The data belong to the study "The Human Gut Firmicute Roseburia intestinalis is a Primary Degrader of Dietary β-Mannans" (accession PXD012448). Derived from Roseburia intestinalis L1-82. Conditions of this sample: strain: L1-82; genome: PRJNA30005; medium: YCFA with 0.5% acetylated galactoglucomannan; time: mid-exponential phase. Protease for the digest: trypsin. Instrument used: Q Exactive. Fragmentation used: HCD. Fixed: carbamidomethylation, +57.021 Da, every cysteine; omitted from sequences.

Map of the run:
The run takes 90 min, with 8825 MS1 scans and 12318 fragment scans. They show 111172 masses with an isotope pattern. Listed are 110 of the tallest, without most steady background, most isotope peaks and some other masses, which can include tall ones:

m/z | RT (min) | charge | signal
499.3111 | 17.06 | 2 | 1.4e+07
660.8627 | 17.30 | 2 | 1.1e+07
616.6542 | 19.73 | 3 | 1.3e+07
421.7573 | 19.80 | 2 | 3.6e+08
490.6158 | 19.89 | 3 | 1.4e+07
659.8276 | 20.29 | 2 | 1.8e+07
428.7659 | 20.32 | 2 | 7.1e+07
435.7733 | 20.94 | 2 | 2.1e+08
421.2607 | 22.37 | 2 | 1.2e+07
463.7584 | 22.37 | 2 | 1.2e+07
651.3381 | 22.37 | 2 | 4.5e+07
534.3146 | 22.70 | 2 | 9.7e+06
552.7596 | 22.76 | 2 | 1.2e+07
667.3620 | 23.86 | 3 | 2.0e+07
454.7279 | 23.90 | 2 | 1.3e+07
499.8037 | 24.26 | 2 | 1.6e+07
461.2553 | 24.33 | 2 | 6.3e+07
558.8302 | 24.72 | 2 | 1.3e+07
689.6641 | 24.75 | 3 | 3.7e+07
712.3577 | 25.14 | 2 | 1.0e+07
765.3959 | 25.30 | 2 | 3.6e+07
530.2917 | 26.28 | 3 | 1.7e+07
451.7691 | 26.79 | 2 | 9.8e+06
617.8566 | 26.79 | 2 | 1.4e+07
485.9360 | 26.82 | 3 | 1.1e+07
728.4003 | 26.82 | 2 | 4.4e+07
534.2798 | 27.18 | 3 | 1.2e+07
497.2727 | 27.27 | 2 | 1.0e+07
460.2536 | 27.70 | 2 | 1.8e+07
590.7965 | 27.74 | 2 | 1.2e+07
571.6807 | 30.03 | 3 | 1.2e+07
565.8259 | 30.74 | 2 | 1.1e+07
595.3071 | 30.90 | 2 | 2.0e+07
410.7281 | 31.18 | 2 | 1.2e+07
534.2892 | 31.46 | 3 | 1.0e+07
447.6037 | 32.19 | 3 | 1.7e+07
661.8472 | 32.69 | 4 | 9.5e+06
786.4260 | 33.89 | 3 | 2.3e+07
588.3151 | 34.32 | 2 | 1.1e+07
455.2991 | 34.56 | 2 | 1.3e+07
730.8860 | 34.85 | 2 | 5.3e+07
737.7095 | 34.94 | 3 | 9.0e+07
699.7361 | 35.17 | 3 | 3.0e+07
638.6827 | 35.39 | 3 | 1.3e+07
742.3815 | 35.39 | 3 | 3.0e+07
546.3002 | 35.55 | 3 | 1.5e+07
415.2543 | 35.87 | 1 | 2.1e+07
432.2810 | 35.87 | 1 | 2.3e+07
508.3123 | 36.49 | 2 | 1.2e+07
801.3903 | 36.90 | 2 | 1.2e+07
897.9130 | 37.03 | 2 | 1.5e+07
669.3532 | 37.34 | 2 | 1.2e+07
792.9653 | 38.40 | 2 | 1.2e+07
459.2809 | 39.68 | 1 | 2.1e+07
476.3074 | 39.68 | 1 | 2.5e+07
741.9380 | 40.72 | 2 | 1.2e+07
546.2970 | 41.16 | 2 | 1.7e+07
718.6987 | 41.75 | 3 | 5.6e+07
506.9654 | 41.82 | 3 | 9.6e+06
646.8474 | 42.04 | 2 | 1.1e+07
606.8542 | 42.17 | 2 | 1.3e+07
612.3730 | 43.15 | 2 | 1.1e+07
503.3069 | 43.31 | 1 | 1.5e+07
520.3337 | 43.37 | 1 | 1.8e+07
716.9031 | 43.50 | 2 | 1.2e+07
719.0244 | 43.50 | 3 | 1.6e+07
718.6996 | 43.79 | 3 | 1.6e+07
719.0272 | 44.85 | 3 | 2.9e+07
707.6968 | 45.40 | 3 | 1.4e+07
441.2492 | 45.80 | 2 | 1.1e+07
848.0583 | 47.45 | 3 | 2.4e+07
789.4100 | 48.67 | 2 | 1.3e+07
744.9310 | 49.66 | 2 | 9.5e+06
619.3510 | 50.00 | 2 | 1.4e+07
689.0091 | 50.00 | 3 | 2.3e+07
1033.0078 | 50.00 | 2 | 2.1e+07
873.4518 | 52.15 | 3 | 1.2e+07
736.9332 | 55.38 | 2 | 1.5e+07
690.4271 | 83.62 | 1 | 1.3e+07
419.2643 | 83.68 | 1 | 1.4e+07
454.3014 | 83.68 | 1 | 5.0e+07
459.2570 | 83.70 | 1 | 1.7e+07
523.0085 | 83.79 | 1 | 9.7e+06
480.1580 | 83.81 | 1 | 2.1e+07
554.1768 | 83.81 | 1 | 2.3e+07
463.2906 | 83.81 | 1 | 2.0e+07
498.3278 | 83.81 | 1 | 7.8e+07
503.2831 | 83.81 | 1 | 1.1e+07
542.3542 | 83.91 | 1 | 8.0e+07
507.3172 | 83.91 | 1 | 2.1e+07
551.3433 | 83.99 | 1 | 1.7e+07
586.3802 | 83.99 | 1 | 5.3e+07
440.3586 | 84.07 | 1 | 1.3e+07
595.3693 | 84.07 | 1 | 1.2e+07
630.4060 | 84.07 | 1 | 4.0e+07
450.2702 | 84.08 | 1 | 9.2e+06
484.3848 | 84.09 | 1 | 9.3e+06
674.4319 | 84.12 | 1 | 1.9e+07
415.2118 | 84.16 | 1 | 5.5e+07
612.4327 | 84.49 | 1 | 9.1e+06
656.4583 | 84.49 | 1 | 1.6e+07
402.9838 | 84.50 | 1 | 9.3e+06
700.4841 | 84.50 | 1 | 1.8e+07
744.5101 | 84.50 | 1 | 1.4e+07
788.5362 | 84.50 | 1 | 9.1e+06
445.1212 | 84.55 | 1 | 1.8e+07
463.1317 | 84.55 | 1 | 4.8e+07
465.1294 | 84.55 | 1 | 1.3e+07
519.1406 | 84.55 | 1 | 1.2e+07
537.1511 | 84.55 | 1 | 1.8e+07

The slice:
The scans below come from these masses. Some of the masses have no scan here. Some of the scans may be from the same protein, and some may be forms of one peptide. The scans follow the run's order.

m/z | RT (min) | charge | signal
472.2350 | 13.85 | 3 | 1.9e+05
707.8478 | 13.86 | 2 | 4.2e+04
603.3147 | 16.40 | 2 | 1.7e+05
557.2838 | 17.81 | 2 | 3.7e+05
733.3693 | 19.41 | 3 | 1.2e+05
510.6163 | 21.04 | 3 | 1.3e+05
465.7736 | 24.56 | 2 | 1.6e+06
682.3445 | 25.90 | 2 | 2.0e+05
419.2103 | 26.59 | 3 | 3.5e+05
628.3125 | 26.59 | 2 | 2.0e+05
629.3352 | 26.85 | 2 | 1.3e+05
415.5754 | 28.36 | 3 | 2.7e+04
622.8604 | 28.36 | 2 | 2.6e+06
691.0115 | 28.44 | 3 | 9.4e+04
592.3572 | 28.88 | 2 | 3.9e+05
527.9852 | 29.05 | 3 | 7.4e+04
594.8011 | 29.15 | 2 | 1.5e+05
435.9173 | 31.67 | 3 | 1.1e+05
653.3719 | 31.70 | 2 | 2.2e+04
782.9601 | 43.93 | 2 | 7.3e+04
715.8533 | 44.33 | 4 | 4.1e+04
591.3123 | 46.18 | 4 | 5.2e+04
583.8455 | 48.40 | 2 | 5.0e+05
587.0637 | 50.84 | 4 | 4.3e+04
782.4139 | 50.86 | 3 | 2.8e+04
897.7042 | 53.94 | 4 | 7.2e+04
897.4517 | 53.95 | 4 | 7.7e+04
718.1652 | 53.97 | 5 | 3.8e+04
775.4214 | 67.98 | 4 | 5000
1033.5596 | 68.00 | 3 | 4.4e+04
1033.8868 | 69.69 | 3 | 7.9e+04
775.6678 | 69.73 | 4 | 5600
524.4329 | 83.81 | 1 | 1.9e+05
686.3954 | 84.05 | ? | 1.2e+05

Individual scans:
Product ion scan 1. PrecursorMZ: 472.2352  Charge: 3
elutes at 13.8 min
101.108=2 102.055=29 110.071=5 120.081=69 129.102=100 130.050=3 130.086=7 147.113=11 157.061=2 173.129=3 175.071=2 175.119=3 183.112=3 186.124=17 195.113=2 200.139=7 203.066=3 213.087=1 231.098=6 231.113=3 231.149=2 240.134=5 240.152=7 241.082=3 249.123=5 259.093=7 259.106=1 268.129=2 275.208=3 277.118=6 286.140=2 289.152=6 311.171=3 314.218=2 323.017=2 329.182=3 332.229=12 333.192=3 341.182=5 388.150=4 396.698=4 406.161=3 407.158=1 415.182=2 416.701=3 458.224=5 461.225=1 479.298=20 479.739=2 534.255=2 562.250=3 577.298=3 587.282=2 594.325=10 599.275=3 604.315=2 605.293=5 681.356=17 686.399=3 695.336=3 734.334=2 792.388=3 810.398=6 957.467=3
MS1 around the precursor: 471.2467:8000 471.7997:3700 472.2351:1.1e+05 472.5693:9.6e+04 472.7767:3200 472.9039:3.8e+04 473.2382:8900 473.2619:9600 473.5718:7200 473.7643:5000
Potential peptides:
  AKEEFESDFGKK (0.99)
Assigned peaks:
m/z 147.113: y1
m/z 275.208: y2
m/z 332.229: y3
m/z 479.298: y4
m/z 240.152: y4++
m/z 594.325: y5
m/z 681.356: y6
m/z 341.182: y6++
m/z 810.398: y7
m/z 957.467: y8
m/z 200.139: b2
m/z 329.182: b3
m/z 458.224: b4
m/z 605.293: b5
m/z 734.334: b6
m/z 129.102: y1-H2O
m/z 130.086: y1-NH3
m/z 314.218: y3-H2O
m/z 577.298: y5-NH3
m/z 289.152: y5-NH3++
m/z 792.388: y7-H2O
m/z 396.698: y7-H2O++
m/z 599.275: y10-H2O++
m/z 183.112: b2-NH3
m/z 311.171: b3-H2O
m/z 587.282: b5-H2O
m/z 175.071: internal SD-CO
m/z 186.124: internal GK
m/z 203.066: internal SD
m/z 231.098: internal EE-CO
m/z 241.082: internal EE-H2O
m/z 249.123: internal EF-CO
m/z 259.093: internal EE
m/z 259.106: internal EF-H2O
m/z 277.118: internal EF
m/z 333.192: internal FGK
m/z 388.150: internal EEF-H2O
m/z 406.161: internal EEF
m/z 407.158: internal SDFG
m/z 534.255: internal KEEF
m/z 101.108: K immonium
m/z 102.055: E immonium
m/z 120.081: F immonium

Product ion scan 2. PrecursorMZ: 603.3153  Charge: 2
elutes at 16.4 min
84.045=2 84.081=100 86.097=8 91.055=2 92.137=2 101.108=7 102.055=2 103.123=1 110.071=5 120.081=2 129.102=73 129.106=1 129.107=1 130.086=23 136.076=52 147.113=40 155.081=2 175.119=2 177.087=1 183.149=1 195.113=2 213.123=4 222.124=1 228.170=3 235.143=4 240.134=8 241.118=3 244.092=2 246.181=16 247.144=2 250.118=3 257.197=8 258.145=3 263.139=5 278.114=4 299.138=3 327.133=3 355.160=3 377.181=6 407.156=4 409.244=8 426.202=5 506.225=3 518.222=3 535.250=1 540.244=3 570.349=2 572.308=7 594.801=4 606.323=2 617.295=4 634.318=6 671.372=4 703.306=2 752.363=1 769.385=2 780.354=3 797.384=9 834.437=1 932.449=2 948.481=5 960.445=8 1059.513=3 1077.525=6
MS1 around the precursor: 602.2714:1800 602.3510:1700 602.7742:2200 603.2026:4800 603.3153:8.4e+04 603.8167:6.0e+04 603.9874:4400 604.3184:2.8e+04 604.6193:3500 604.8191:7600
Potential peptides:
  KENYVYYVK (0.99)
Assigned peaks:
m/z 147.113: y1
m/z 246.181: y2
m/z 409.244: y3
m/z 572.308: y4
m/z 671.372: y5
m/z 834.437: y6
m/z 948.481: y7
m/z 1077.525: y8
m/z 258.145: b2
m/z 535.250: b4
m/z 634.318: b5
m/z 797.384: b6
m/z 960.445: b7
m/z 1059.513: b8
m/z 129.102: y1-H2O
m/z 130.086: y1-NH3
m/z 228.170: y2-H2O
m/z 240.134: b2-H2O
m/z 241.118: b2-NH3
m/z 355.160: b3-NH3
m/z 518.222: b4-NH3
m/z 617.295: b5-NH3
m/z 780.354: b6-NH3
m/z 101.108: a1
m/z 606.323: a5
m/z 769.385: a6
m/z 932.449: a7
m/z 594.801: precursor-NH3++
m/z 235.143: internal YV-CO
m/z 244.092: internal EN
m/z 250.118: internal NY-CO
m/z 263.139: internal YV
m/z 278.114: internal NY
m/z 299.138: internal YY-CO
m/z 327.133: internal YY
m/z 377.181: internal NYV
m/z 407.156: internal ENY
m/z 426.202: internal YVY
m/z 506.225: internal ENYV
m/z 540.244: internal NYVY
m/z 84.045: E-H2O immonium
m/z 84.081: K-NH3 immonium
m/z 102.055: E immonium
m/z 136.076: Y immonium

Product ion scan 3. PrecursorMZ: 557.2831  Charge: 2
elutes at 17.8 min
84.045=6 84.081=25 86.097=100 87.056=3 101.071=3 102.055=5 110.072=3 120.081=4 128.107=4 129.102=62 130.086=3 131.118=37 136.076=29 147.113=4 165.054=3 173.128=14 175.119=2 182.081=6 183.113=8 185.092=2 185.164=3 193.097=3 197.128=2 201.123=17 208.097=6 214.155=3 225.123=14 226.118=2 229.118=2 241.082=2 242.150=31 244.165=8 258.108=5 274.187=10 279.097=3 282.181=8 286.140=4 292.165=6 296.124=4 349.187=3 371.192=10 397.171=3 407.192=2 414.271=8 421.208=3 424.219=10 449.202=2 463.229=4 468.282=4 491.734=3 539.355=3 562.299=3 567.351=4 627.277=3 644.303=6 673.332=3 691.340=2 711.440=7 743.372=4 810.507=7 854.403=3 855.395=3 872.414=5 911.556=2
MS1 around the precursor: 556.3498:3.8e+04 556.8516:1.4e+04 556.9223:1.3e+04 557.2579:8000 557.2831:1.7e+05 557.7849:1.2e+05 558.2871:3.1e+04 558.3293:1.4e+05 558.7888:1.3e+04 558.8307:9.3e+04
Potential peptides:
  LQEVGYKNY (0.99)
Assigned peaks:
m/z 182.081: y1
m/z 296.124: y2
m/z 424.219: y3
m/z 644.303: y5
m/z 743.372: y6
m/z 872.414: y7
m/z 242.150: b2
m/z 371.192: b3
m/z 279.097: y2-NH3
m/z 407.192: y3-NH3
m/z 627.277: y5-NH3
m/z 854.403: y7-H2O
m/z 855.395: y7-NH3
m/z 491.734: y8-H2O++
m/z 225.123: b2-NH3
m/z 214.155: a2
m/z 201.123: internal EV-CO
m/z 229.118: internal EV
m/z 258.108: internal QE
m/z 286.140: internal EVG
m/z 292.165: internal YK
m/z 349.187: internal GYK
m/z 449.202: internal EVGY
m/z 463.229: internal GYKN
m/z 84.045: E-H2O immonium
m/z 84.081: K-NH3 immonium
m/z 86.097: L/I immonium
m/z 87.056: N immonium
m/z 101.071: Q immonium
m/z 102.055: E immonium
m/z 136.076: Y immonium

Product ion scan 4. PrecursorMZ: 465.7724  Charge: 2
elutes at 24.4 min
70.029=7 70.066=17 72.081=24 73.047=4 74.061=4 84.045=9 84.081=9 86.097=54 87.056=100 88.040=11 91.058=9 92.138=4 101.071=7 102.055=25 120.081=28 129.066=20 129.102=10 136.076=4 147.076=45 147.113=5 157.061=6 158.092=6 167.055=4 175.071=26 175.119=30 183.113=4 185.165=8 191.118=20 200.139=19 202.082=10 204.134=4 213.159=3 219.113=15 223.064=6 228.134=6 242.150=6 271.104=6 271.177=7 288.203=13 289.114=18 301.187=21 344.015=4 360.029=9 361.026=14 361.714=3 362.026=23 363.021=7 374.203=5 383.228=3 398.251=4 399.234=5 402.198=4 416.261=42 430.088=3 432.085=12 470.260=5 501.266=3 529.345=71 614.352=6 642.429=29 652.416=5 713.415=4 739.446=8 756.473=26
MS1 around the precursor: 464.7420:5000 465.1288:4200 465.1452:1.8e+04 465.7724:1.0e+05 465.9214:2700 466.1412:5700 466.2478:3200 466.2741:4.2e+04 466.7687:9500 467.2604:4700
Potential peptides:
  KATIDNIR (0.25)
  anything else (0.75)
Assigned peaks:
m/z 175.119: y1
m/z 288.203: y2
m/z 200.139: b2
m/z 301.187: b3
m/z 158.092: y1-NH3
m/z 271.177: y2-NH3
m/z 183.113: b2-NH3
m/z 74.061: T immonium
m/z 84.081: K-NH3 immonium
m/z 86.097: L/I immonium
m/z 87.056: N immonium
m/z 88.040: D immonium

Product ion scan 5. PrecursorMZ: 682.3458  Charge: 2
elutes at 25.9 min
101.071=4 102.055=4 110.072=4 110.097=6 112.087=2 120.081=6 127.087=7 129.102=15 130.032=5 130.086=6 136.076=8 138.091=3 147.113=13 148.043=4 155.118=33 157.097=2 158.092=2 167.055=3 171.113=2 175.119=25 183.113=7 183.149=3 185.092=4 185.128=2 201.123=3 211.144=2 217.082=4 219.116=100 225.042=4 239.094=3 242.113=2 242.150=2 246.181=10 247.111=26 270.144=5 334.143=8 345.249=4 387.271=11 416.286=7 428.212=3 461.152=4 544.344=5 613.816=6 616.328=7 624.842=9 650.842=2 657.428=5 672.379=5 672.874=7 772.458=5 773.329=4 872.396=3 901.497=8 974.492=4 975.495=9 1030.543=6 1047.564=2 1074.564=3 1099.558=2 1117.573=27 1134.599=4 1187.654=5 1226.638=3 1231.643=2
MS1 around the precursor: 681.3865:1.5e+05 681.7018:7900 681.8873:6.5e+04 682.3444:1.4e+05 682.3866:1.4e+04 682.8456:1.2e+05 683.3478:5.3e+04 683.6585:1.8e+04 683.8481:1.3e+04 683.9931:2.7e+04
Potential peptides:
  M[Oxidation]VSEEDIQAVVK (0.99)
Assigned peaks:
m/z 147.113: y1
m/z 246.181: y2
m/z 345.249: y3
m/z 416.286: y4
m/z 544.344: y5
m/z 657.428: y6
m/z 772.458: y7
m/z 901.497: y8
m/z 1030.543: y9
m/z 1117.573: y10
m/z 247.111: b2
m/z 334.143: b3
m/z 129.102: y1-H2O
m/z 130.086: y1-NH3
m/z 1099.558: y10-H2O
m/z 183.113: b2-CH4SO
m/z 270.144: b3-CH4SO
m/z 219.116: a2
m/z 171.113: internal AV
m/z 217.082: internal SE
m/z 242.150: internal IQ
m/z 428.212: internal DIQA
m/z 461.152: internal SEED
m/z 101.071: Q immonium
m/z 102.055: E immonium

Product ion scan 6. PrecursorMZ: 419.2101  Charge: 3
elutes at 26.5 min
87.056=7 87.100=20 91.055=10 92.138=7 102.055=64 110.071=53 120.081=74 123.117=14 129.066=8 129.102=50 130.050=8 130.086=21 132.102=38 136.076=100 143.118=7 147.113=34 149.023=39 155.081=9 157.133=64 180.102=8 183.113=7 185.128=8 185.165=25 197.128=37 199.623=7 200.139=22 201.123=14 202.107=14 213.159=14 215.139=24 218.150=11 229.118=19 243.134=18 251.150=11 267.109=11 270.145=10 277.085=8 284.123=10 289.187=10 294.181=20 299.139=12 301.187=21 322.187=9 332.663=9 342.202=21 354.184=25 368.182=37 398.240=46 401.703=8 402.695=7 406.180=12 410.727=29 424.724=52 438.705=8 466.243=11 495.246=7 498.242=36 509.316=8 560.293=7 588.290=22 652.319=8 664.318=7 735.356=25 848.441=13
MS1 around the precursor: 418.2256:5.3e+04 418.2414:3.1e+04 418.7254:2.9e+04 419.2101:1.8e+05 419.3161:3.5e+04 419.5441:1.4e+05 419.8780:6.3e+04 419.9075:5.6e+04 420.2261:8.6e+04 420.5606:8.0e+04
Potential peptides:
  ALHEHFLM[Oxidation]EL (0.99)
Assigned peaks:
m/z 132.102: y1
m/z 185.128: b2
m/z 322.187: b3
m/z 588.290: b5
m/z 735.356: b6
m/z 368.182: b6++
m/z 848.441: b7
m/z 424.724: b7++
m/z 498.242: b8++
m/z 243.134: y2-H2O
m/z 157.133: a2
m/z 560.293: a5
m/z 102.055: E immonium
m/z 110.071: H immonium
m/z 120.081: F immonium

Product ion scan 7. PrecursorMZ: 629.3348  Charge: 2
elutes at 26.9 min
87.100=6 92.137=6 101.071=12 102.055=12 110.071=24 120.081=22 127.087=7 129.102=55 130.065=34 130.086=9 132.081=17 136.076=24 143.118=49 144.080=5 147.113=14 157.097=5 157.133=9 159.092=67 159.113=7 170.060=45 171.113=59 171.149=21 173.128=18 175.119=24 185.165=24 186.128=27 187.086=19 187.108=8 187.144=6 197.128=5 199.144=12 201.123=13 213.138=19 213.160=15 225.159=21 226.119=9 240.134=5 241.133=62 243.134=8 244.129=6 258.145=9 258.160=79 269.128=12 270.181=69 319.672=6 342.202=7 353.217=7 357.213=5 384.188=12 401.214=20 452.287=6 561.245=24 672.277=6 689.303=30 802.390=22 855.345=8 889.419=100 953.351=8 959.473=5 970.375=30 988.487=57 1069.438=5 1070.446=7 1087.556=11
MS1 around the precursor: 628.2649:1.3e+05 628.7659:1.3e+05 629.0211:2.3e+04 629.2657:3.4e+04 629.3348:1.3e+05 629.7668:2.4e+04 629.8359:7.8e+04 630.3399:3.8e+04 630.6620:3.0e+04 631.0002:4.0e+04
Potential peptides:
  GLVVSIQCPER (0.99)
Assigned peaks:
m/z 175.119: y1
m/z 401.214: y3
m/z 561.245: y4
m/z 689.303: y5
m/z 802.390: y6
m/z 889.419: y7
m/z 988.487: y8
m/z 1087.556: y9
m/z 171.113: b2
m/z 270.181: b3
m/z 384.188: y3-NH3
m/z 672.277: y5-NH3
m/z 143.118: a2
m/z 101.071: Q immonium
m/z 102.055: E immonium

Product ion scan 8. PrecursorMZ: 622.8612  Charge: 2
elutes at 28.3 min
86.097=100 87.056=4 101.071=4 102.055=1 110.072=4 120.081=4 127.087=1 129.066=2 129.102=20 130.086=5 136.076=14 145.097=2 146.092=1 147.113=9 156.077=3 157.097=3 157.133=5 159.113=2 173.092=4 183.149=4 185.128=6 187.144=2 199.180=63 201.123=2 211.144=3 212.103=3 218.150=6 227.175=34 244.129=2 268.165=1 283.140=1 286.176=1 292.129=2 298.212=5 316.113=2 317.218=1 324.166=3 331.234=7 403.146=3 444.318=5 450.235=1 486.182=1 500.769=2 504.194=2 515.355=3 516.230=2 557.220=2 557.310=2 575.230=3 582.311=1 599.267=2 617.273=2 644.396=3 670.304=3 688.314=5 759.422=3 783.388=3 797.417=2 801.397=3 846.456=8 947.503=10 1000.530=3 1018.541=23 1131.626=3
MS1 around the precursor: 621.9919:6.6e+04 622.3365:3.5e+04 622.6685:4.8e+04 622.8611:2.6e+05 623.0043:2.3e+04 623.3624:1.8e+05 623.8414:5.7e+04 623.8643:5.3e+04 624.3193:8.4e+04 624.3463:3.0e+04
Potential peptides:
  ILATSDEALLAK (0.99)
Assigned peaks:
m/z 147.113: y1
m/z 218.150: y2
m/z 331.234: y3
m/z 444.318: y4
m/z 515.355: y5
m/z 644.396: y6
m/z 759.422: y7
m/z 846.456: y8
m/z 947.503: y9
m/z 1018.541: y10
m/z 1131.626: y11
m/z 227.175: b2
m/z 298.212: b3
m/z 801.397: b8
m/z 129.102: y1-H2O
m/z 130.086: y1-NH3
m/z 201.123: y2-NH3
m/z 1000.530: y10-H2O
m/z 500.769: y10-H2O++
m/z 557.310: y11-H2O++
m/z 783.388: b8-H2O
m/z 199.180: a2
m/z 145.097: internal AT-CO
m/z 157.133: internal LA-CO
m/z 173.092: internal AT
m/z 185.128: internal LA
m/z 268.165: internal LAT-H2O
m/z 286.176: internal LAT
m/z 316.113: internal DEA
m/z 403.146: internal SDEA
m/z 86.097: L/I immonium
m/z 102.055: E immonium

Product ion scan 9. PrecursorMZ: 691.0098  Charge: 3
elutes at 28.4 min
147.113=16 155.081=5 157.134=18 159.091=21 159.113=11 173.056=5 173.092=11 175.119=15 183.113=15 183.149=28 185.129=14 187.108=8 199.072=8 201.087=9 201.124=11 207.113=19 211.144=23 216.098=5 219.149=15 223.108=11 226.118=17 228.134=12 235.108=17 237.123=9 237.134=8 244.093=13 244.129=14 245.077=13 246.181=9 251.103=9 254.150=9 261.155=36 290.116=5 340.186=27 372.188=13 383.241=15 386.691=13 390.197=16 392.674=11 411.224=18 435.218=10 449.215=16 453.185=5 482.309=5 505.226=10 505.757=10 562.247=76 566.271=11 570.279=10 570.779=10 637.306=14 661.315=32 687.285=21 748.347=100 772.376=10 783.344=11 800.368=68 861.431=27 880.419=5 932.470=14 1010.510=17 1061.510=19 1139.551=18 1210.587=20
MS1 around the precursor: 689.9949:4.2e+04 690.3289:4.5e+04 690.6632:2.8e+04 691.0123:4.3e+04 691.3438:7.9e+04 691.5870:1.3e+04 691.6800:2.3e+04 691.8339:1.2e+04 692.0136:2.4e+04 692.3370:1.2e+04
Potential peptides:
  YASNHNLPLEAISVGDENK (0.99)
Assigned peaks:
m/z 147.113: y1
m/z 261.155: y2
m/z 390.197: y3
m/z 505.226: y4
m/z 562.247: y5
m/z 661.315: y6
m/z 748.347: y7
m/z 861.431: y8
m/z 932.470: y9
m/z 1061.510: y10
m/z 235.108: b2
m/z 687.285: b6
m/z 800.368: b7
m/z 449.215: b8++
m/z 1010.510: b9
m/z 505.757: b9++
m/z 1139.551: b10
m/z 570.279: b10++
m/z 1210.587: b11
m/z 244.129: y2-NH3
m/z 372.188: y3-H2O
m/z 783.344: b7-NH3
m/z 207.113: a2
m/z 772.376: a7
m/z 157.134: internal AI-CO
m/z 159.113: internal SV-CO
m/z 173.056: internal GD
m/z 173.092: internal EA-CO
m/z 183.113: internal IS-H2O
m/z 183.149: internal LP-CO
m/z 185.129: internal AI
m/z 187.108: internal SV
m/z 201.087: internal EA
m/z 201.124: internal IS
m/z 211.144: internal LP
m/z 216.098: internal EN-CO
m/z 228.134: internal NL
m/z 244.093: internal EN
m/z 245.077: internal DE
m/z 340.186: internal PLE
m/z 411.224: internal PLEA
m/z 453.185: internal SNHN
m/z 570.779: b10++ isotope

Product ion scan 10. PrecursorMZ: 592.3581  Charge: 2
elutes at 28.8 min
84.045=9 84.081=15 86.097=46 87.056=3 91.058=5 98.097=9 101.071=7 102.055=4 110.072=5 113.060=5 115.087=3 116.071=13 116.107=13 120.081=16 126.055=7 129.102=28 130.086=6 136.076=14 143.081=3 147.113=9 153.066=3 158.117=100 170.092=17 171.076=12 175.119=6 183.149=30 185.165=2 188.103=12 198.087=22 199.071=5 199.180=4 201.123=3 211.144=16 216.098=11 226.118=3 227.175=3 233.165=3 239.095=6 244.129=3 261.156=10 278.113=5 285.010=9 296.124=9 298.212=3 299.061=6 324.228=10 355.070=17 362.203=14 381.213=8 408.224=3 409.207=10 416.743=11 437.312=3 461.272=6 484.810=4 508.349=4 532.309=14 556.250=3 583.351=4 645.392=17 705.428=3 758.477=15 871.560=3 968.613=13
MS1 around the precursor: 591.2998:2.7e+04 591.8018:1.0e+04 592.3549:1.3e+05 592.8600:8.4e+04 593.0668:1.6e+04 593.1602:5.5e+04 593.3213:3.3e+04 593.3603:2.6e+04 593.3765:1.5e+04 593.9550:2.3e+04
Potential peptides:
  QSPIIIAVTNK (0.99)
Assigned peaks:
m/z 147.113: y1
m/z 261.156: y2
m/z 362.203: y3
m/z 461.272: y4
m/z 532.309: y5
m/z 645.392: y6
m/z 758.477: y7
m/z 871.560: y8
m/z 968.613: y9
m/z 484.810: y9++
m/z 216.098: b2
m/z 129.102: y1-H2O
m/z 130.086: y1-NH3
m/z 244.129: y2-NH3
m/z 198.087: b2-H2O
m/z 199.071: b2-NH3
m/z 296.124: b3-NH3
m/z 408.224: b4-H2O
m/z 409.207: b4-NH3
m/z 705.428: b7-H2O
m/z 101.071: a1
m/z 188.103: a2
m/z 583.351: precursor-H2O++
m/z 298.212: internal IIA
m/z 324.228: internal PII
m/z 437.312: internal PIII
m/z 508.349: internal PIIIA
m/z 84.045: Q-NH3 immonium
m/z 84.081: K-NH3 immonium
m/z 86.097: L/I immonium
m/z 87.056: N immonium

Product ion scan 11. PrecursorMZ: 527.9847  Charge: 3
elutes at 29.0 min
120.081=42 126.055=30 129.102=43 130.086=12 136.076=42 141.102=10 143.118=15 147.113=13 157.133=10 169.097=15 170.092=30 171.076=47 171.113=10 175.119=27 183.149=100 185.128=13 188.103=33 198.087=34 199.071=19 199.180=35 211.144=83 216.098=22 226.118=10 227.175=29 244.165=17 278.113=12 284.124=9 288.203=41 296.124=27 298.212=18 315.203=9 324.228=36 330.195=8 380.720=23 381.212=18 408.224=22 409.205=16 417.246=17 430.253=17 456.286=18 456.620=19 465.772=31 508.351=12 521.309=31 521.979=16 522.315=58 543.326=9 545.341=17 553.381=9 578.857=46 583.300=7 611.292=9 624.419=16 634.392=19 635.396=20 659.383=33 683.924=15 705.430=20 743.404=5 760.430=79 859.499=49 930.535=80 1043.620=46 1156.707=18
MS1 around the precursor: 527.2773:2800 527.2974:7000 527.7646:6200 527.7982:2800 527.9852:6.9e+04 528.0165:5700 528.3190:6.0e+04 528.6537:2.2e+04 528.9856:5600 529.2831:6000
Compared with scan 10, this peptide measures about 398.23 Da heavier. The peaks in common include that scan's b2. Moved by the same mass: that scan's y1 to 545.341 (y4 here), y2 to 659.383 (y5 here), y3 to 760.430 (y6 here), y4 to 859.499 (y7 here), y5 to 930.535 (y8 here).
Potential peptides:
  QSPIIIAVTNKELR (0.99)
Assigned peaks:
m/z 175.119: y1
m/z 288.203: y2
m/z 417.246: y3
m/z 545.341: y4
m/z 659.383: y5
m/z 330.195: y5++
m/z 760.430: y6
m/z 380.720: y6++
m/z 859.499: y7
m/z 430.253: y7++
m/z 930.535: y8
m/z 465.772: y8++
m/z 1043.620: y9
m/z 522.315: y9++
m/z 1156.707: y10
m/z 578.857: y10++
m/z 635.396: y11++
m/z 683.924: y12++
m/z 456.286: y12+++
m/z 216.098: b2
m/z 743.404: y6-NH3
m/z 198.087: b2-H2O
m/z 199.071: b2-NH3
m/z 296.124: b3-NH3
m/z 408.224: b4-H2O
m/z 409.205: b4-NH3
m/z 521.309: b5-H2O
m/z 634.392: b6-H2O
m/z 705.430: b7-H2O
m/z 188.103: a2
m/z 521.979: precursor-H2O+++
m/z 143.118: internal AV-CO
m/z 157.133: internal IA-CO
m/z 171.113: internal AV
m/z 183.149: internal PI-CO
m/z 185.128: internal IA
m/z 199.180: internal II-CO
m/z 211.144: internal PI
m/z 227.175: internal II
m/z 298.212: internal IIA
m/z 324.228: internal PII
m/z 508.351: internal PIIIA
m/z 456.620: y12+++ isotope

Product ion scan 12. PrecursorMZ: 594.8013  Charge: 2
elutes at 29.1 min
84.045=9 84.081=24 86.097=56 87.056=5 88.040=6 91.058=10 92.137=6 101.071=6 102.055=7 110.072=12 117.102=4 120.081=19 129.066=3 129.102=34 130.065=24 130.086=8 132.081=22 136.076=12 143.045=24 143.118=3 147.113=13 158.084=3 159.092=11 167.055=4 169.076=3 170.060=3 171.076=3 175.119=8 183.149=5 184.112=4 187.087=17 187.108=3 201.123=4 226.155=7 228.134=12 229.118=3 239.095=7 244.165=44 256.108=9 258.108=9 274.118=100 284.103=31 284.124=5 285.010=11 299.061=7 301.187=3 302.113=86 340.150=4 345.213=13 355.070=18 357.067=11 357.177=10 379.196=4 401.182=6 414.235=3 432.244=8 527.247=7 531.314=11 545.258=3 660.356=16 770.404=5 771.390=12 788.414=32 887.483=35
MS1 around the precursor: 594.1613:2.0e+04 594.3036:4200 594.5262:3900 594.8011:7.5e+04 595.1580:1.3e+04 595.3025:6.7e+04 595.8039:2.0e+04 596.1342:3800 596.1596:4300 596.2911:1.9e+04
Potential peptides:
  DWVQEVSTPK (0.99)
Assigned peaks:
m/z 147.113: y1
m/z 244.165: y2
m/z 345.213: y3
m/z 432.244: y4
m/z 531.314: y5
m/z 660.356: y6
m/z 788.414: y7
m/z 887.483: y8
m/z 302.113: b2
m/z 401.182: b3
m/z 129.102: y1-H2O
m/z 130.086: y1-NH3
m/z 226.155: y2-H2O
m/z 414.235: y4-H2O
m/z 770.404: y7-H2O
m/z 771.390: y7-NH3
m/z 284.103: b2-H2O
m/z 88.040: a1
m/z 274.118: a2
m/z 187.108: internal VS
m/z 201.123: internal EV-CO
m/z 228.134: internal VQ
m/z 229.118: internal EV
m/z 258.108: internal QE
m/z 357.177: internal VQE
m/z 84.045: E-H2O immonium
m/z 84.081: K-NH3 immonium
m/z 101.071: Q immonium
m/z 102.055: E immonium
m/z 159.092: W immonium

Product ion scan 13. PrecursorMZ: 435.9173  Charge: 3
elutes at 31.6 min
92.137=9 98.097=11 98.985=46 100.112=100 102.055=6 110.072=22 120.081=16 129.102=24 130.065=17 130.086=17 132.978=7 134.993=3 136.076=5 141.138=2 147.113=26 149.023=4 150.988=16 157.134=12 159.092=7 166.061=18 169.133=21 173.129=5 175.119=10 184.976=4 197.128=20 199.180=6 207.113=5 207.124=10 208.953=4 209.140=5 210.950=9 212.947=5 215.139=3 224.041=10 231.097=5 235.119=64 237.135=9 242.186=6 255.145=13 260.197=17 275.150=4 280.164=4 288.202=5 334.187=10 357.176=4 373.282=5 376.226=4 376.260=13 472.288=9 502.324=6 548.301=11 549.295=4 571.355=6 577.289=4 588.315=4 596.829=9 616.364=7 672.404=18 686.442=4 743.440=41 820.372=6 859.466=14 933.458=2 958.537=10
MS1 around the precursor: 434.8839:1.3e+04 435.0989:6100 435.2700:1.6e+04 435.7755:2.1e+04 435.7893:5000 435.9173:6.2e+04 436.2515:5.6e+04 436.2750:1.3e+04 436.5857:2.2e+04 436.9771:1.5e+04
Potential peptides:
  IPHVGWNEILK (0.99)
Assigned peaks:
m/z 147.113: y1
m/z 260.197: y2
m/z 373.282: y3
m/z 502.324: y4
m/z 616.364: y5
m/z 859.466: y7
m/z 958.537: y8
m/z 548.301: y9++
m/z 596.829: y10++
m/z 933.458: b8
m/z 129.102: y1-H2O
m/z 130.086: y1-NH3
m/z 242.186: y2-H2O
m/z 588.315: y10-NH3++
m/z 102.055: E immonium
m/z 110.072: H immonium
m/z 159.092: W immonium

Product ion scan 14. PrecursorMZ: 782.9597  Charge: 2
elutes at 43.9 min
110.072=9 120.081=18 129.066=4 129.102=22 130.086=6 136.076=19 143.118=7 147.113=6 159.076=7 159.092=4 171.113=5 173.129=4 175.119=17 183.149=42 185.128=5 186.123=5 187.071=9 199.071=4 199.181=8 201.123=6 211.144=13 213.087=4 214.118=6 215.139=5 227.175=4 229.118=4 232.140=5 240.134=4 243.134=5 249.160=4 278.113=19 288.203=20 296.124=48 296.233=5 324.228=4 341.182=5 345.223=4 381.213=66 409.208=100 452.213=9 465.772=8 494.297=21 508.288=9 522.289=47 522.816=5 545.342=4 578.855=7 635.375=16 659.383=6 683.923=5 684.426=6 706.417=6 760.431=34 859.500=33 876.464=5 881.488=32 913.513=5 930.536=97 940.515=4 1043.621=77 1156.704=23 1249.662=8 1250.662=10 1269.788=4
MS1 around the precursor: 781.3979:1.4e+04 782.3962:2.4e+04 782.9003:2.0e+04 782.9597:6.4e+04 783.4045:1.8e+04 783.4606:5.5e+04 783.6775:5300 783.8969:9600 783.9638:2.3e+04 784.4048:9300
Compared with scan 11, the neutral mass is about 17.03 Da lighter. Shared peaks include that scan's y6, y7, y8, y8++, y9, y10, y10++ and y12++. Shifted by that mass: scan 11's b2 to 199.071.
Potential peptides:
  [Gln->pyro-Glu]-QSPIIIAVTNKELR (0.99)
Assigned peaks:
m/z 175.119: y1
m/z 288.203: y2
m/z 545.342: y4
m/z 659.383: y5
m/z 760.431: y6
m/z 859.500: y7
m/z 930.536: y8
m/z 465.772: y8++
m/z 1043.621: y9
m/z 1156.704: y10
m/z 578.855: y10++
m/z 1269.788: y11
m/z 683.923: y12++
m/z 199.071: b2
m/z 296.124: b3
m/z 409.208: b4
m/z 522.289: b5
m/z 635.375: b6
m/z 706.417: b7
m/z 913.513: y8-NH3
m/z 278.113: b3-H2O
m/z 381.213: a4
m/z 494.297: a5
m/z 143.118: internal AV-CO
m/z 171.113: internal AV
m/z 173.129: internal VT-CO
m/z 183.149: internal PI-CO
m/z 185.128: internal IA
m/z 199.181: internal II-CO
m/z 201.123: internal VT
m/z 211.144: internal PI
m/z 215.139: internal EL-CO
m/z 227.175: internal II
m/z 243.134: internal EL
m/z 324.228: internal PII
m/z 684.426: y12++ isotope

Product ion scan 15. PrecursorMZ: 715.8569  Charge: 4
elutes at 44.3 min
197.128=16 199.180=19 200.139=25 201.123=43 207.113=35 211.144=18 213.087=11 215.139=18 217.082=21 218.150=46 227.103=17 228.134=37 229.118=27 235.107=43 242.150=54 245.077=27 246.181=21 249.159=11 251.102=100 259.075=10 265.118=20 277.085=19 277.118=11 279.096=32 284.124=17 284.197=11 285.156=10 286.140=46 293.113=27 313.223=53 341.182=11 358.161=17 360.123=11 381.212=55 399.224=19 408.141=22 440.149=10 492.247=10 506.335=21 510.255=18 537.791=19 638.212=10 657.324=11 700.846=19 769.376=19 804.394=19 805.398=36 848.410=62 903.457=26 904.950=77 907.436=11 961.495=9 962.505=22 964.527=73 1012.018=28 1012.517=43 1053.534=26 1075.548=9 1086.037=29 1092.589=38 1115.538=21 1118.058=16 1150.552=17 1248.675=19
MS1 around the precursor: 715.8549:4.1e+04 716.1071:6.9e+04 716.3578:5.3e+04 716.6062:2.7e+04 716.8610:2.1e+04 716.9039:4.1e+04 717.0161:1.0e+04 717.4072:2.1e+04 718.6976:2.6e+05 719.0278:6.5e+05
Potential peptides:
  LGIDYEM[Oxidation]TIISAHREPDVFFEYAK (0.99)
Assigned peaks:
m/z 218.150: y2
m/z 381.212: y3
m/z 510.255: y4
m/z 657.324: y5
m/z 804.394: y6
m/z 903.457: y7
m/z 1115.538: y9
m/z 700.846: y11++
m/z 769.376: y12++
m/z 848.410: y14++
m/z 904.950: y15++
m/z 961.495: y16++
m/z 1012.018: y17++
m/z 284.197: b3
m/z 399.224: b4
m/z 200.139: y2-H2O
m/z 201.123: y2-NH3
m/z 492.247: y4-H2O
m/z 286.140: internal GID
m/z 408.141: internal DYE
m/z 440.149: internal YEM[Oxidation]
m/z 1012.517: y17++ isotope

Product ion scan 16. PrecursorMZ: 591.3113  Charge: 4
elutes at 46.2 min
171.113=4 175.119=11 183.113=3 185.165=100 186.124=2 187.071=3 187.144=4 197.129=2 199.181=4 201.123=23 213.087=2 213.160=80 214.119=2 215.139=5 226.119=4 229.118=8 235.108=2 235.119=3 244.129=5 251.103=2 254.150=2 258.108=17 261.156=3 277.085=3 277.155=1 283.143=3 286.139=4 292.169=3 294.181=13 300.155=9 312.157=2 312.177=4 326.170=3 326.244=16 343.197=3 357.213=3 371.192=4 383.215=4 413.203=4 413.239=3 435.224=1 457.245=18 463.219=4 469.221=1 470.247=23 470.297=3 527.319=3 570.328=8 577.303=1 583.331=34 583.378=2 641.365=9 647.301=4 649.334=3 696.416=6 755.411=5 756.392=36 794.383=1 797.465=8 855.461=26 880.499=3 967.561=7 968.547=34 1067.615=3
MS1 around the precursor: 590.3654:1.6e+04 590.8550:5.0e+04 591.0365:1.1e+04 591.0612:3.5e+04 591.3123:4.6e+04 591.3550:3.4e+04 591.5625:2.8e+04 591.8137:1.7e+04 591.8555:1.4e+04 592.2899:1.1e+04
Potential peptides:
  AADILDKLGIDYEM[Oxidation]TIISAHR isolated at M+1 (0.90)
Assigned peaks:
m/z 175.119: y1
m/z 312.177: y2
m/z 383.215: y3
m/z 470.247: y4
m/z 583.331: y5
m/z 292.169: y5++
m/z 696.416: y6
m/z 797.465: y7
m/z 258.108: b3
m/z 371.192: b4
m/z 880.499: y8-CH4SO
m/z 343.197: a4

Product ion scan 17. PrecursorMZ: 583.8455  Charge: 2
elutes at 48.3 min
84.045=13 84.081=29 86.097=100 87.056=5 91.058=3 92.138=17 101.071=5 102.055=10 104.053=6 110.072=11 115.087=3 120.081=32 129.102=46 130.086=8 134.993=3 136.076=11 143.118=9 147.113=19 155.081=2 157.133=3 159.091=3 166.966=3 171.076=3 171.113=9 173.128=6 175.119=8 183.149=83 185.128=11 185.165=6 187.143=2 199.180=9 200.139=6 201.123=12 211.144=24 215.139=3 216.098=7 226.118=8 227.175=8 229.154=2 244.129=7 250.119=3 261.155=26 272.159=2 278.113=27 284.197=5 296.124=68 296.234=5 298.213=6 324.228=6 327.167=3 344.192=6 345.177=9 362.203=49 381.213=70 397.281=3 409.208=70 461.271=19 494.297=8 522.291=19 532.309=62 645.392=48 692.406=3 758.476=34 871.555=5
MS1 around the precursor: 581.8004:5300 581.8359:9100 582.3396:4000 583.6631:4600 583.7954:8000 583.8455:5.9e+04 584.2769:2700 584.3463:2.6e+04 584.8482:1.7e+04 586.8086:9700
Compared with scan 10, this peptide measures about 17.03 Da lighter. Recurring here: that scan's y1, y2, y3, y4, y5, y6, y7 and y8.
Potential peptides:
  [Gln->pyro-Glu]-QSPIIIAVTNK (0.99)
Assigned peaks:
m/z 147.113: y1
m/z 261.155: y2
m/z 362.203: y3
m/z 461.271: y4
m/z 532.309: y5
m/z 645.392: y6
m/z 758.476: y7
m/z 871.555: y8
m/z 296.124: b3
m/z 409.208: b4
m/z 522.291: b5
m/z 129.102: y1-H2O
m/z 130.086: y1-NH3
m/z 244.129: y2-NH3
m/z 344.192: y3-H2O
m/z 345.177: y3-NH3
m/z 278.113: b3-H2O
m/z 84.045: a1
m/z 171.076: a2
m/z 381.213: a4
m/z 494.297: a5
m/z 143.118: internal AV-CO
m/z 157.133: internal IA-CO
m/z 171.113: internal AV
m/z 173.128: internal VT-CO
m/z 183.149: internal PI-CO
m/z 185.128: internal IA
m/z 199.180: internal II-CO
m/z 201.123: internal VT
m/z 211.144: internal PI
m/z 216.098: internal TN
m/z 227.175: internal II
m/z 272.159: internal AVT
m/z 284.197: internal IAV
m/z 298.213: internal IIA
m/z 324.228: internal PII
m/z 397.281: internal IIAV
m/z 84.081: K-NH3 immonium
m/z 86.097: L/I immonium
m/z 87.056: N immonium
m/z 101.071: Q immonium

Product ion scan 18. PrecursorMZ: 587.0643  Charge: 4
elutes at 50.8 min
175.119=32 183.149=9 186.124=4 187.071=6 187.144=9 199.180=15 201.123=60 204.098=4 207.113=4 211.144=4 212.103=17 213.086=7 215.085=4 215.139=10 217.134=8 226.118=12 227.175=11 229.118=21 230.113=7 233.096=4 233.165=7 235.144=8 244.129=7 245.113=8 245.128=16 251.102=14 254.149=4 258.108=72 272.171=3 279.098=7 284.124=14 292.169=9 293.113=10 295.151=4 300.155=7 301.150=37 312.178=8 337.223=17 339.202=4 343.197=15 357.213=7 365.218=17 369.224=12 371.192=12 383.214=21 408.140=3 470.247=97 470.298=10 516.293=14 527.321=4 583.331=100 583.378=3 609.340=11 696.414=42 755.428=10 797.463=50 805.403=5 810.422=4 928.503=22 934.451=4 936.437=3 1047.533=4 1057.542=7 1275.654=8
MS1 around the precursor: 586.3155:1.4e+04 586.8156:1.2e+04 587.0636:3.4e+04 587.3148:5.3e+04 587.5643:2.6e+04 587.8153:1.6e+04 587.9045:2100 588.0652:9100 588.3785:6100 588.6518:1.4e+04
Potential peptides:
  AADILDKLGIDYEMTIISAHR (0.99)
Assigned peaks:
m/z 175.119: y1
m/z 312.178: y2
m/z 383.214: y3
m/z 470.247: y4
m/z 583.331: y5
m/z 292.169: y5++
m/z 696.414: y6
m/z 797.463: y7
m/z 928.503: y8
m/z 1057.542: y9
m/z 258.108: b3
m/z 371.192: b4
m/z 295.151: y2-NH3
m/z 230.113: a3
m/z 343.197: a4
m/z 187.071: internal AD
m/z 187.144: internal TI-CO
m/z 199.180: internal IL-CO
m/z 201.123: internal IS
m/z 215.085: internal MT-H2O
m/z 215.139: internal TI
m/z 227.175: internal IL
m/z 229.118: internal DI
m/z 233.096: internal MT
m/z 244.129: internal DK
m/z 251.102: internal DY-CO
m/z 279.098: internal DY
m/z 293.113: internal YE
m/z 300.155: internal ADI
m/z 357.213: internal LDK
m/z 408.140: internal DYE
m/z 470.298: internal ILDK

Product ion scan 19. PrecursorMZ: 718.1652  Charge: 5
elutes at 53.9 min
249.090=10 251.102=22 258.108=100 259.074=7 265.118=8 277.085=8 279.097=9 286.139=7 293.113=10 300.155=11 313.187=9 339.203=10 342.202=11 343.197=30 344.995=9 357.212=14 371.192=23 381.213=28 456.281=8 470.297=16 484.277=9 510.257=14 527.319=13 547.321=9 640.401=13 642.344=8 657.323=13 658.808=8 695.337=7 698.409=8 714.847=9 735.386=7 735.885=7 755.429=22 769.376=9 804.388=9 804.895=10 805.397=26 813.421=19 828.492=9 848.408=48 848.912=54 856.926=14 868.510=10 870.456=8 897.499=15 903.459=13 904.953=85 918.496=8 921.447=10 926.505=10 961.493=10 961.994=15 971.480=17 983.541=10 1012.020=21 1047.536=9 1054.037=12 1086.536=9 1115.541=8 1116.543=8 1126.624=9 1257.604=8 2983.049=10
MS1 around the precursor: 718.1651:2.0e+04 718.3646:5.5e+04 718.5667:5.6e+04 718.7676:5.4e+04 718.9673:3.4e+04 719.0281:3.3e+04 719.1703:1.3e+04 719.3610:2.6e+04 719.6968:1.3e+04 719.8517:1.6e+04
Compared with scan 15, the neutral mass is about 726.39 Da heavier. Recurring here: scan 15's y6, y7, y9, y12++, y14++, y15++, y16++ and y17++.
Potential peptides:
  AADILDKLGIDYEM[Oxidation]TIISAHREPDVFFEYAK (0.99)
Assigned peaks:
m/z 381.213: y3
m/z 510.257: y4
m/z 657.323: y5
m/z 804.388: y6
m/z 903.459: y7
m/z 1115.541: y9
m/z 769.376: y12++
m/z 804.895: y13++
m/z 848.408: y14++
m/z 904.953: y15++
m/z 961.493: y16++
m/z 1012.020: y17++
m/z 258.108: b3
m/z 371.192: b4
m/z 484.277: b5
m/z 897.499: b9
m/z 343.197: a4
m/z 456.281: a5
m/z 249.090: internal M[Oxidation]T
m/z 251.102: internal DY-CO
m/z 259.074: internal EM[Oxidation]-H2O
m/z 265.118: internal YE-CO
m/z 277.085: internal EM[Oxidation]
m/z 279.097: internal DY
m/z 286.139: internal GID
m/z 293.113: internal YE
m/z 300.155: internal ADI
m/z 342.202: internal DIL
m/z 357.212: internal LDK
m/z 470.297: internal ILDK
m/z 848.912: y14++ isotope
m/z 961.994: y16++ isotope
m/z 1116.543: y9 isotope

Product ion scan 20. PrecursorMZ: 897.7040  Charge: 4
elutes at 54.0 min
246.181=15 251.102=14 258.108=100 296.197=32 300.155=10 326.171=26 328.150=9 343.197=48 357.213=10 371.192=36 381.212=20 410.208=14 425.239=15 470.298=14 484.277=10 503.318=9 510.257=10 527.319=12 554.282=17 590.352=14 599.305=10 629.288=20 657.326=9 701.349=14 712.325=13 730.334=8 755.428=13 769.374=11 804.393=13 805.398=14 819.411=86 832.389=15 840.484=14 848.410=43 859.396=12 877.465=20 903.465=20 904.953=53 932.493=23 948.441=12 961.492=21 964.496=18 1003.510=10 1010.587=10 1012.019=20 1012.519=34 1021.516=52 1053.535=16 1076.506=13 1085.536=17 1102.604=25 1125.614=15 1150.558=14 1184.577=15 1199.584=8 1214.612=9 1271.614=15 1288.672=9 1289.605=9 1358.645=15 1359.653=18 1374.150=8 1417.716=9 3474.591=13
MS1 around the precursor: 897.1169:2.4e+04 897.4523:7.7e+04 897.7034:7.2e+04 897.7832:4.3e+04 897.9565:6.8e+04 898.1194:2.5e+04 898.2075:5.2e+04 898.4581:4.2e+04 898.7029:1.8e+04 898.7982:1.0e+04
Potential peptides:
  AADILDKLGIDYEM[Oxidation]TIISAHREPDVFFEYAK isolated at M+1 (0.99)
Assigned peaks:
m/z 381.212: y3
m/z 510.257: y4
m/z 657.326: y5
m/z 804.393: y6
m/z 903.465: y7
m/z 769.374: y12++
m/z 848.410: y14++
m/z 904.953: y15++
m/z 961.492: y16++
m/z 1012.019: y17++
m/z 1085.536: y18++
m/z 1374.150: y23++
m/z 258.108: b3
m/z 371.192: b4
m/z 484.277: b5
m/z 599.305: b6
m/z 840.484: b8
m/z 1010.587: b10
m/z 1125.614: b11
m/z 1288.672: b12
m/z 1417.716: b13
m/z 1003.510: y17-NH3++
m/z 1053.535: y18-CH4SO++
m/z 343.197: a4
m/z 300.155: internal ADI
m/z 357.213: internal LDK
m/z 470.298: internal ILDK
m/z 805.398: y6 isotope
m/z 1012.519: y17++ isotope

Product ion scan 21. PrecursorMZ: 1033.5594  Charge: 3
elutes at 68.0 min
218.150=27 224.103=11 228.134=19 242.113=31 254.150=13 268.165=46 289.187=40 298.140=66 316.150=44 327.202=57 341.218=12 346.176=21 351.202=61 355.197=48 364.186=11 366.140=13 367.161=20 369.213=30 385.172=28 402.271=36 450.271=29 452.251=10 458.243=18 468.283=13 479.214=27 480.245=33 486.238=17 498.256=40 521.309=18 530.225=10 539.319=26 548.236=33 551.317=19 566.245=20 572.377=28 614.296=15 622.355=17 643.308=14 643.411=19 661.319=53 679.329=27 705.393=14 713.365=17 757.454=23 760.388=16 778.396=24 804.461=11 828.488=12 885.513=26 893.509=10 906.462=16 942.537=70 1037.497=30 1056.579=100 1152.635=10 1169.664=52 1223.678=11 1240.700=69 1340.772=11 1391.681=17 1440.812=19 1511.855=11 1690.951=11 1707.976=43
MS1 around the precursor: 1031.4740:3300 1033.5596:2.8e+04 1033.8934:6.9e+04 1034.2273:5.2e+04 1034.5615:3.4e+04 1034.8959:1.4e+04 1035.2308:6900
Potential peptides:
  DSLYSIVQMPSGIPVATVAINGGANAGLLAAK (0.99)
Assigned peaks:
m/z 218.150: y2
m/z 289.187: y3
m/z 402.271: y4
m/z 572.377: y6
m/z 643.411: y7
m/z 757.454: y8
m/z 828.488: y9
m/z 885.513: y10
m/z 942.537: y11
m/z 1056.579: y12
m/z 1169.664: y13
m/z 1240.700: y14
m/z 1440.812: y16
m/z 1511.855: y17
m/z 1707.976: y19
m/z 316.150: b3
m/z 479.214: b4
m/z 566.245: b5
m/z 679.329: b6
m/z 778.396: b7
m/z 906.462: b8
m/z 1037.497: b9
m/z 1391.681: b13
m/z 1152.635: y13-NH3
m/z 1223.678: y14-NH3
m/z 1690.951: y19-NH3
m/z 298.140: b3-H2O
m/z 548.236: b5-H2O
m/z 661.319: b6-H2O
m/z 760.388: b7-H2O
m/z 224.103: internal PSG-H2O
m/z 228.134: internal VQ
m/z 242.113: internal PSG
m/z 268.165: internal GIP
m/z 341.218: internal IVQ
m/z 346.176: internal SLY-H2O
m/z 355.197: internal PSGI
m/z 364.186: internal SLY
m/z 369.213: internal PVAT
m/z 452.251: internal PSGIP
m/z 468.283: internal PVATV
m/z 539.319: internal PVATVA
m/z 551.317: internal PSGIPV

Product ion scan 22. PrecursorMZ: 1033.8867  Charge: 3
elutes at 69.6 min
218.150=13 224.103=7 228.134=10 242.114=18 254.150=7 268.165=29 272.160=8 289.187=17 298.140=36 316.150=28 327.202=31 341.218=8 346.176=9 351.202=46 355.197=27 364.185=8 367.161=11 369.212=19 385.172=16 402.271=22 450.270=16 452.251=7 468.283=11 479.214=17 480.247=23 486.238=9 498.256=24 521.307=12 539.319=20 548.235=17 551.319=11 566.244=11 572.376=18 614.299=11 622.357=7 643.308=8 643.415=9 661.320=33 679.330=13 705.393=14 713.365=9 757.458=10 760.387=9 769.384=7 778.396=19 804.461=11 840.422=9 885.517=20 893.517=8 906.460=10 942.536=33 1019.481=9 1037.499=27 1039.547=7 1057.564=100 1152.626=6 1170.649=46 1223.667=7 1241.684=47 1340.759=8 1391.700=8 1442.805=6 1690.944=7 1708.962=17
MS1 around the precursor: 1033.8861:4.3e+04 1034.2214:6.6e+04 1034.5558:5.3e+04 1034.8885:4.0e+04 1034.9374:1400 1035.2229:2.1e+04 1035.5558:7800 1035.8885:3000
Against scan 21, the neutral mass is about 0.98 Da heavier. Recurring here: scan 21's y2, y3, y4, y6, y7, y8, y10 and y11. Shifted by that mass: that scan's y12 to 1057.564, y13 to 1170.649, y14 to 1241.684, y19 to 1708.962.
Potential peptides:
  DSLYSIVQMPSGIPVATVAIN[Deamidated]GGANAGLLAAK (0.99)
Assigned peaks:
m/z 218.150: y2
m/z 289.187: y3
m/z 402.271: y4
m/z 572.376: y6
m/z 643.415: y7
m/z 757.458: y8
m/z 885.517: y10
m/z 942.536: y11
m/z 1057.564: y12
m/z 1170.649: y13
m/z 1241.684: y14
m/z 1340.759: y15
m/z 1708.962: y19
m/z 316.150: b3
m/z 479.214: b4
m/z 566.244: b5
m/z 679.330: b6
m/z 778.396: b7
m/z 906.460: b8
m/z 1037.499: b9
m/z 272.160: y3-NH3
m/z 1690.944: y19-H2O
m/z 1152.626: y25-H2O++
m/z 298.140: b3-H2O
m/z 548.235: b5-H2O
m/z 661.320: b6-H2O
m/z 760.387: b7-H2O
m/z 1019.481: b9-H2O
m/z 224.103: internal PSG-H2O
m/z 228.134: internal VQ
m/z 242.114: internal PSG
m/z 268.165: internal GIP
m/z 341.218: internal IVQ
m/z 346.176: internal SLY-H2O
m/z 355.197: internal PSGI
m/z 364.185: internal SLY
m/z 369.212: internal PVAT
m/z 452.251: internal PSGIP
m/z 468.283: internal PVATV
m/z 539.319: internal PVATVA
m/z 551.319: internal PSGIPV

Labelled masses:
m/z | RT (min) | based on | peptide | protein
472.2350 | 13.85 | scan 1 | AKEEFESDFGKK | Nitroreductase family protein (C7GA87)
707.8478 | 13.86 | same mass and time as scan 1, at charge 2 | AKEEFESDFGKK | Nitroreductase family protein (C7GA87)
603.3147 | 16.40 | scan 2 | KENYVYYVK | Nitroreductase family protein (C7GA87)
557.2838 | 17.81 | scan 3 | LQEVGYKNY | purE
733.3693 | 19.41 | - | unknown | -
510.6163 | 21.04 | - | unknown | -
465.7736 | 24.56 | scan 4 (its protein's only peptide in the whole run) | KATIDNIR (only a guess) | ATP-binding protein (A0A173SU21), if the peptide is right (rests on one peptide)
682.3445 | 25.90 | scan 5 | M[Oxidation]VSEEDIQAVVK | Nitroreductase family protein (C7GA87)
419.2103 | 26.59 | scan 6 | ALHEHFLM[Oxidation]EL | Beta-lactamase (C7GA96)
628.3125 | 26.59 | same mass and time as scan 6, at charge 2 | ALHEHFLM[Oxidation]EL | Beta-lactamase (C7GA96)
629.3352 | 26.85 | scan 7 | GLVVSIQCPER | Beta-lactamase (C7GA96)
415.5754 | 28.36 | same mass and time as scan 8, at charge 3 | ILATSDEALLAK | purE
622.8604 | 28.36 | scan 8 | ILATSDEALLAK | purE
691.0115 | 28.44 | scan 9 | YASNHNLPLEAISVGDENK | Beta-lactamase (C7GA96)
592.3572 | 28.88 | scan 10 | QSPIIIAVTNK | Nitroreductase family protein (C7GA87)
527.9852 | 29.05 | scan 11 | QSPIIIAVTNKELR | Nitroreductase family protein (C7GA87)
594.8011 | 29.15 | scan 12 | DWVQEVSTPK | Beta-lactamase (C7GA96)
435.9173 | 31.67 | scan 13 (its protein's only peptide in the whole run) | IPHVGWNEILK | hisH (rests on one peptide)
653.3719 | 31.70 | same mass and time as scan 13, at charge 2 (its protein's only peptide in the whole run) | IPHVGWNEILK | hisH (rests on one peptide)
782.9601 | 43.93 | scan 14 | [Gln->pyro-Glu]-QSPIIIAVTNKELR | Nitroreductase family protein (C7GA87)
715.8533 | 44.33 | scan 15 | LGIDYEM[Oxidation]TIISAHREPDVFFEYAK | purE
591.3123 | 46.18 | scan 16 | AADILDKLGIDYEM[Oxidation]TIISAHR isolated at M+1 | purE
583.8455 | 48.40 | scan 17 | [Gln->pyro-Glu]-QSPIIIAVTNK | Nitroreductase family protein (C7GA87)
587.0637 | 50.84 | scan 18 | AADILDKLGIDYEMTIISAHR | purE
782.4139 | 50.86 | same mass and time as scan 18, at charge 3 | AADILDKLGIDYEMTIISAHR | purE
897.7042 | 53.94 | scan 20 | AADILDKLGIDYEM[Oxidation]TIISAHREPDVFFEYAK isolated at M+1 | purE
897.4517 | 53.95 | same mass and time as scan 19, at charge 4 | AADILDKLGIDYEM[Oxidation]TIISAHREPDVFFEYAK | purE
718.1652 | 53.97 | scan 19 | AADILDKLGIDYEM[Oxidation]TIISAHREPDVFFEYAK | purE
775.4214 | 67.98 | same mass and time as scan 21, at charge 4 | DSLYSIVQMPSGIPVATVAINGGANAGLLAAK | purE
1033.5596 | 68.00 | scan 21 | DSLYSIVQMPSGIPVATVAINGGANAGLLAAK | purE
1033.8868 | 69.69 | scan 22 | DSLYSIVQMPSGIPVATVAIN[Deamidated]GGANAGLLAAK | purE
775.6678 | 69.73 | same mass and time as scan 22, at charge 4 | DSLYSIVQMPSGIPVATVAIN[Deamidated]GGANAGLLAAK | purE
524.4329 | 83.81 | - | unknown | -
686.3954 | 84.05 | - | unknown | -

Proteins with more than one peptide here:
- Scans 1, 2, 5, 10, 11, 14 and 17: 5 peptides of Nitroreductase family protein (ROSINTL182_06817, C7GA87). These scans cover residues 42-53, 65-78, 142-153 and 186-194 of its 194 residues.
- Scans 3, 8, 15, 16, 18, 19, 20, 21 and 22: 6 peptides of N5-carboxyaminoimidazole ribonucleotide mutase (purE, C7G6K0). These scans cover residues 20-50, 96-139 and 158-166 of its 166 residues.
- Scans 6, 7, 9 and 12: 4 peptides of Beta-lactamase (RIL182_02965, C7GA96). These scans cover residues 13-31, 224-233, 277-287 and 296-305 of its 305 residues.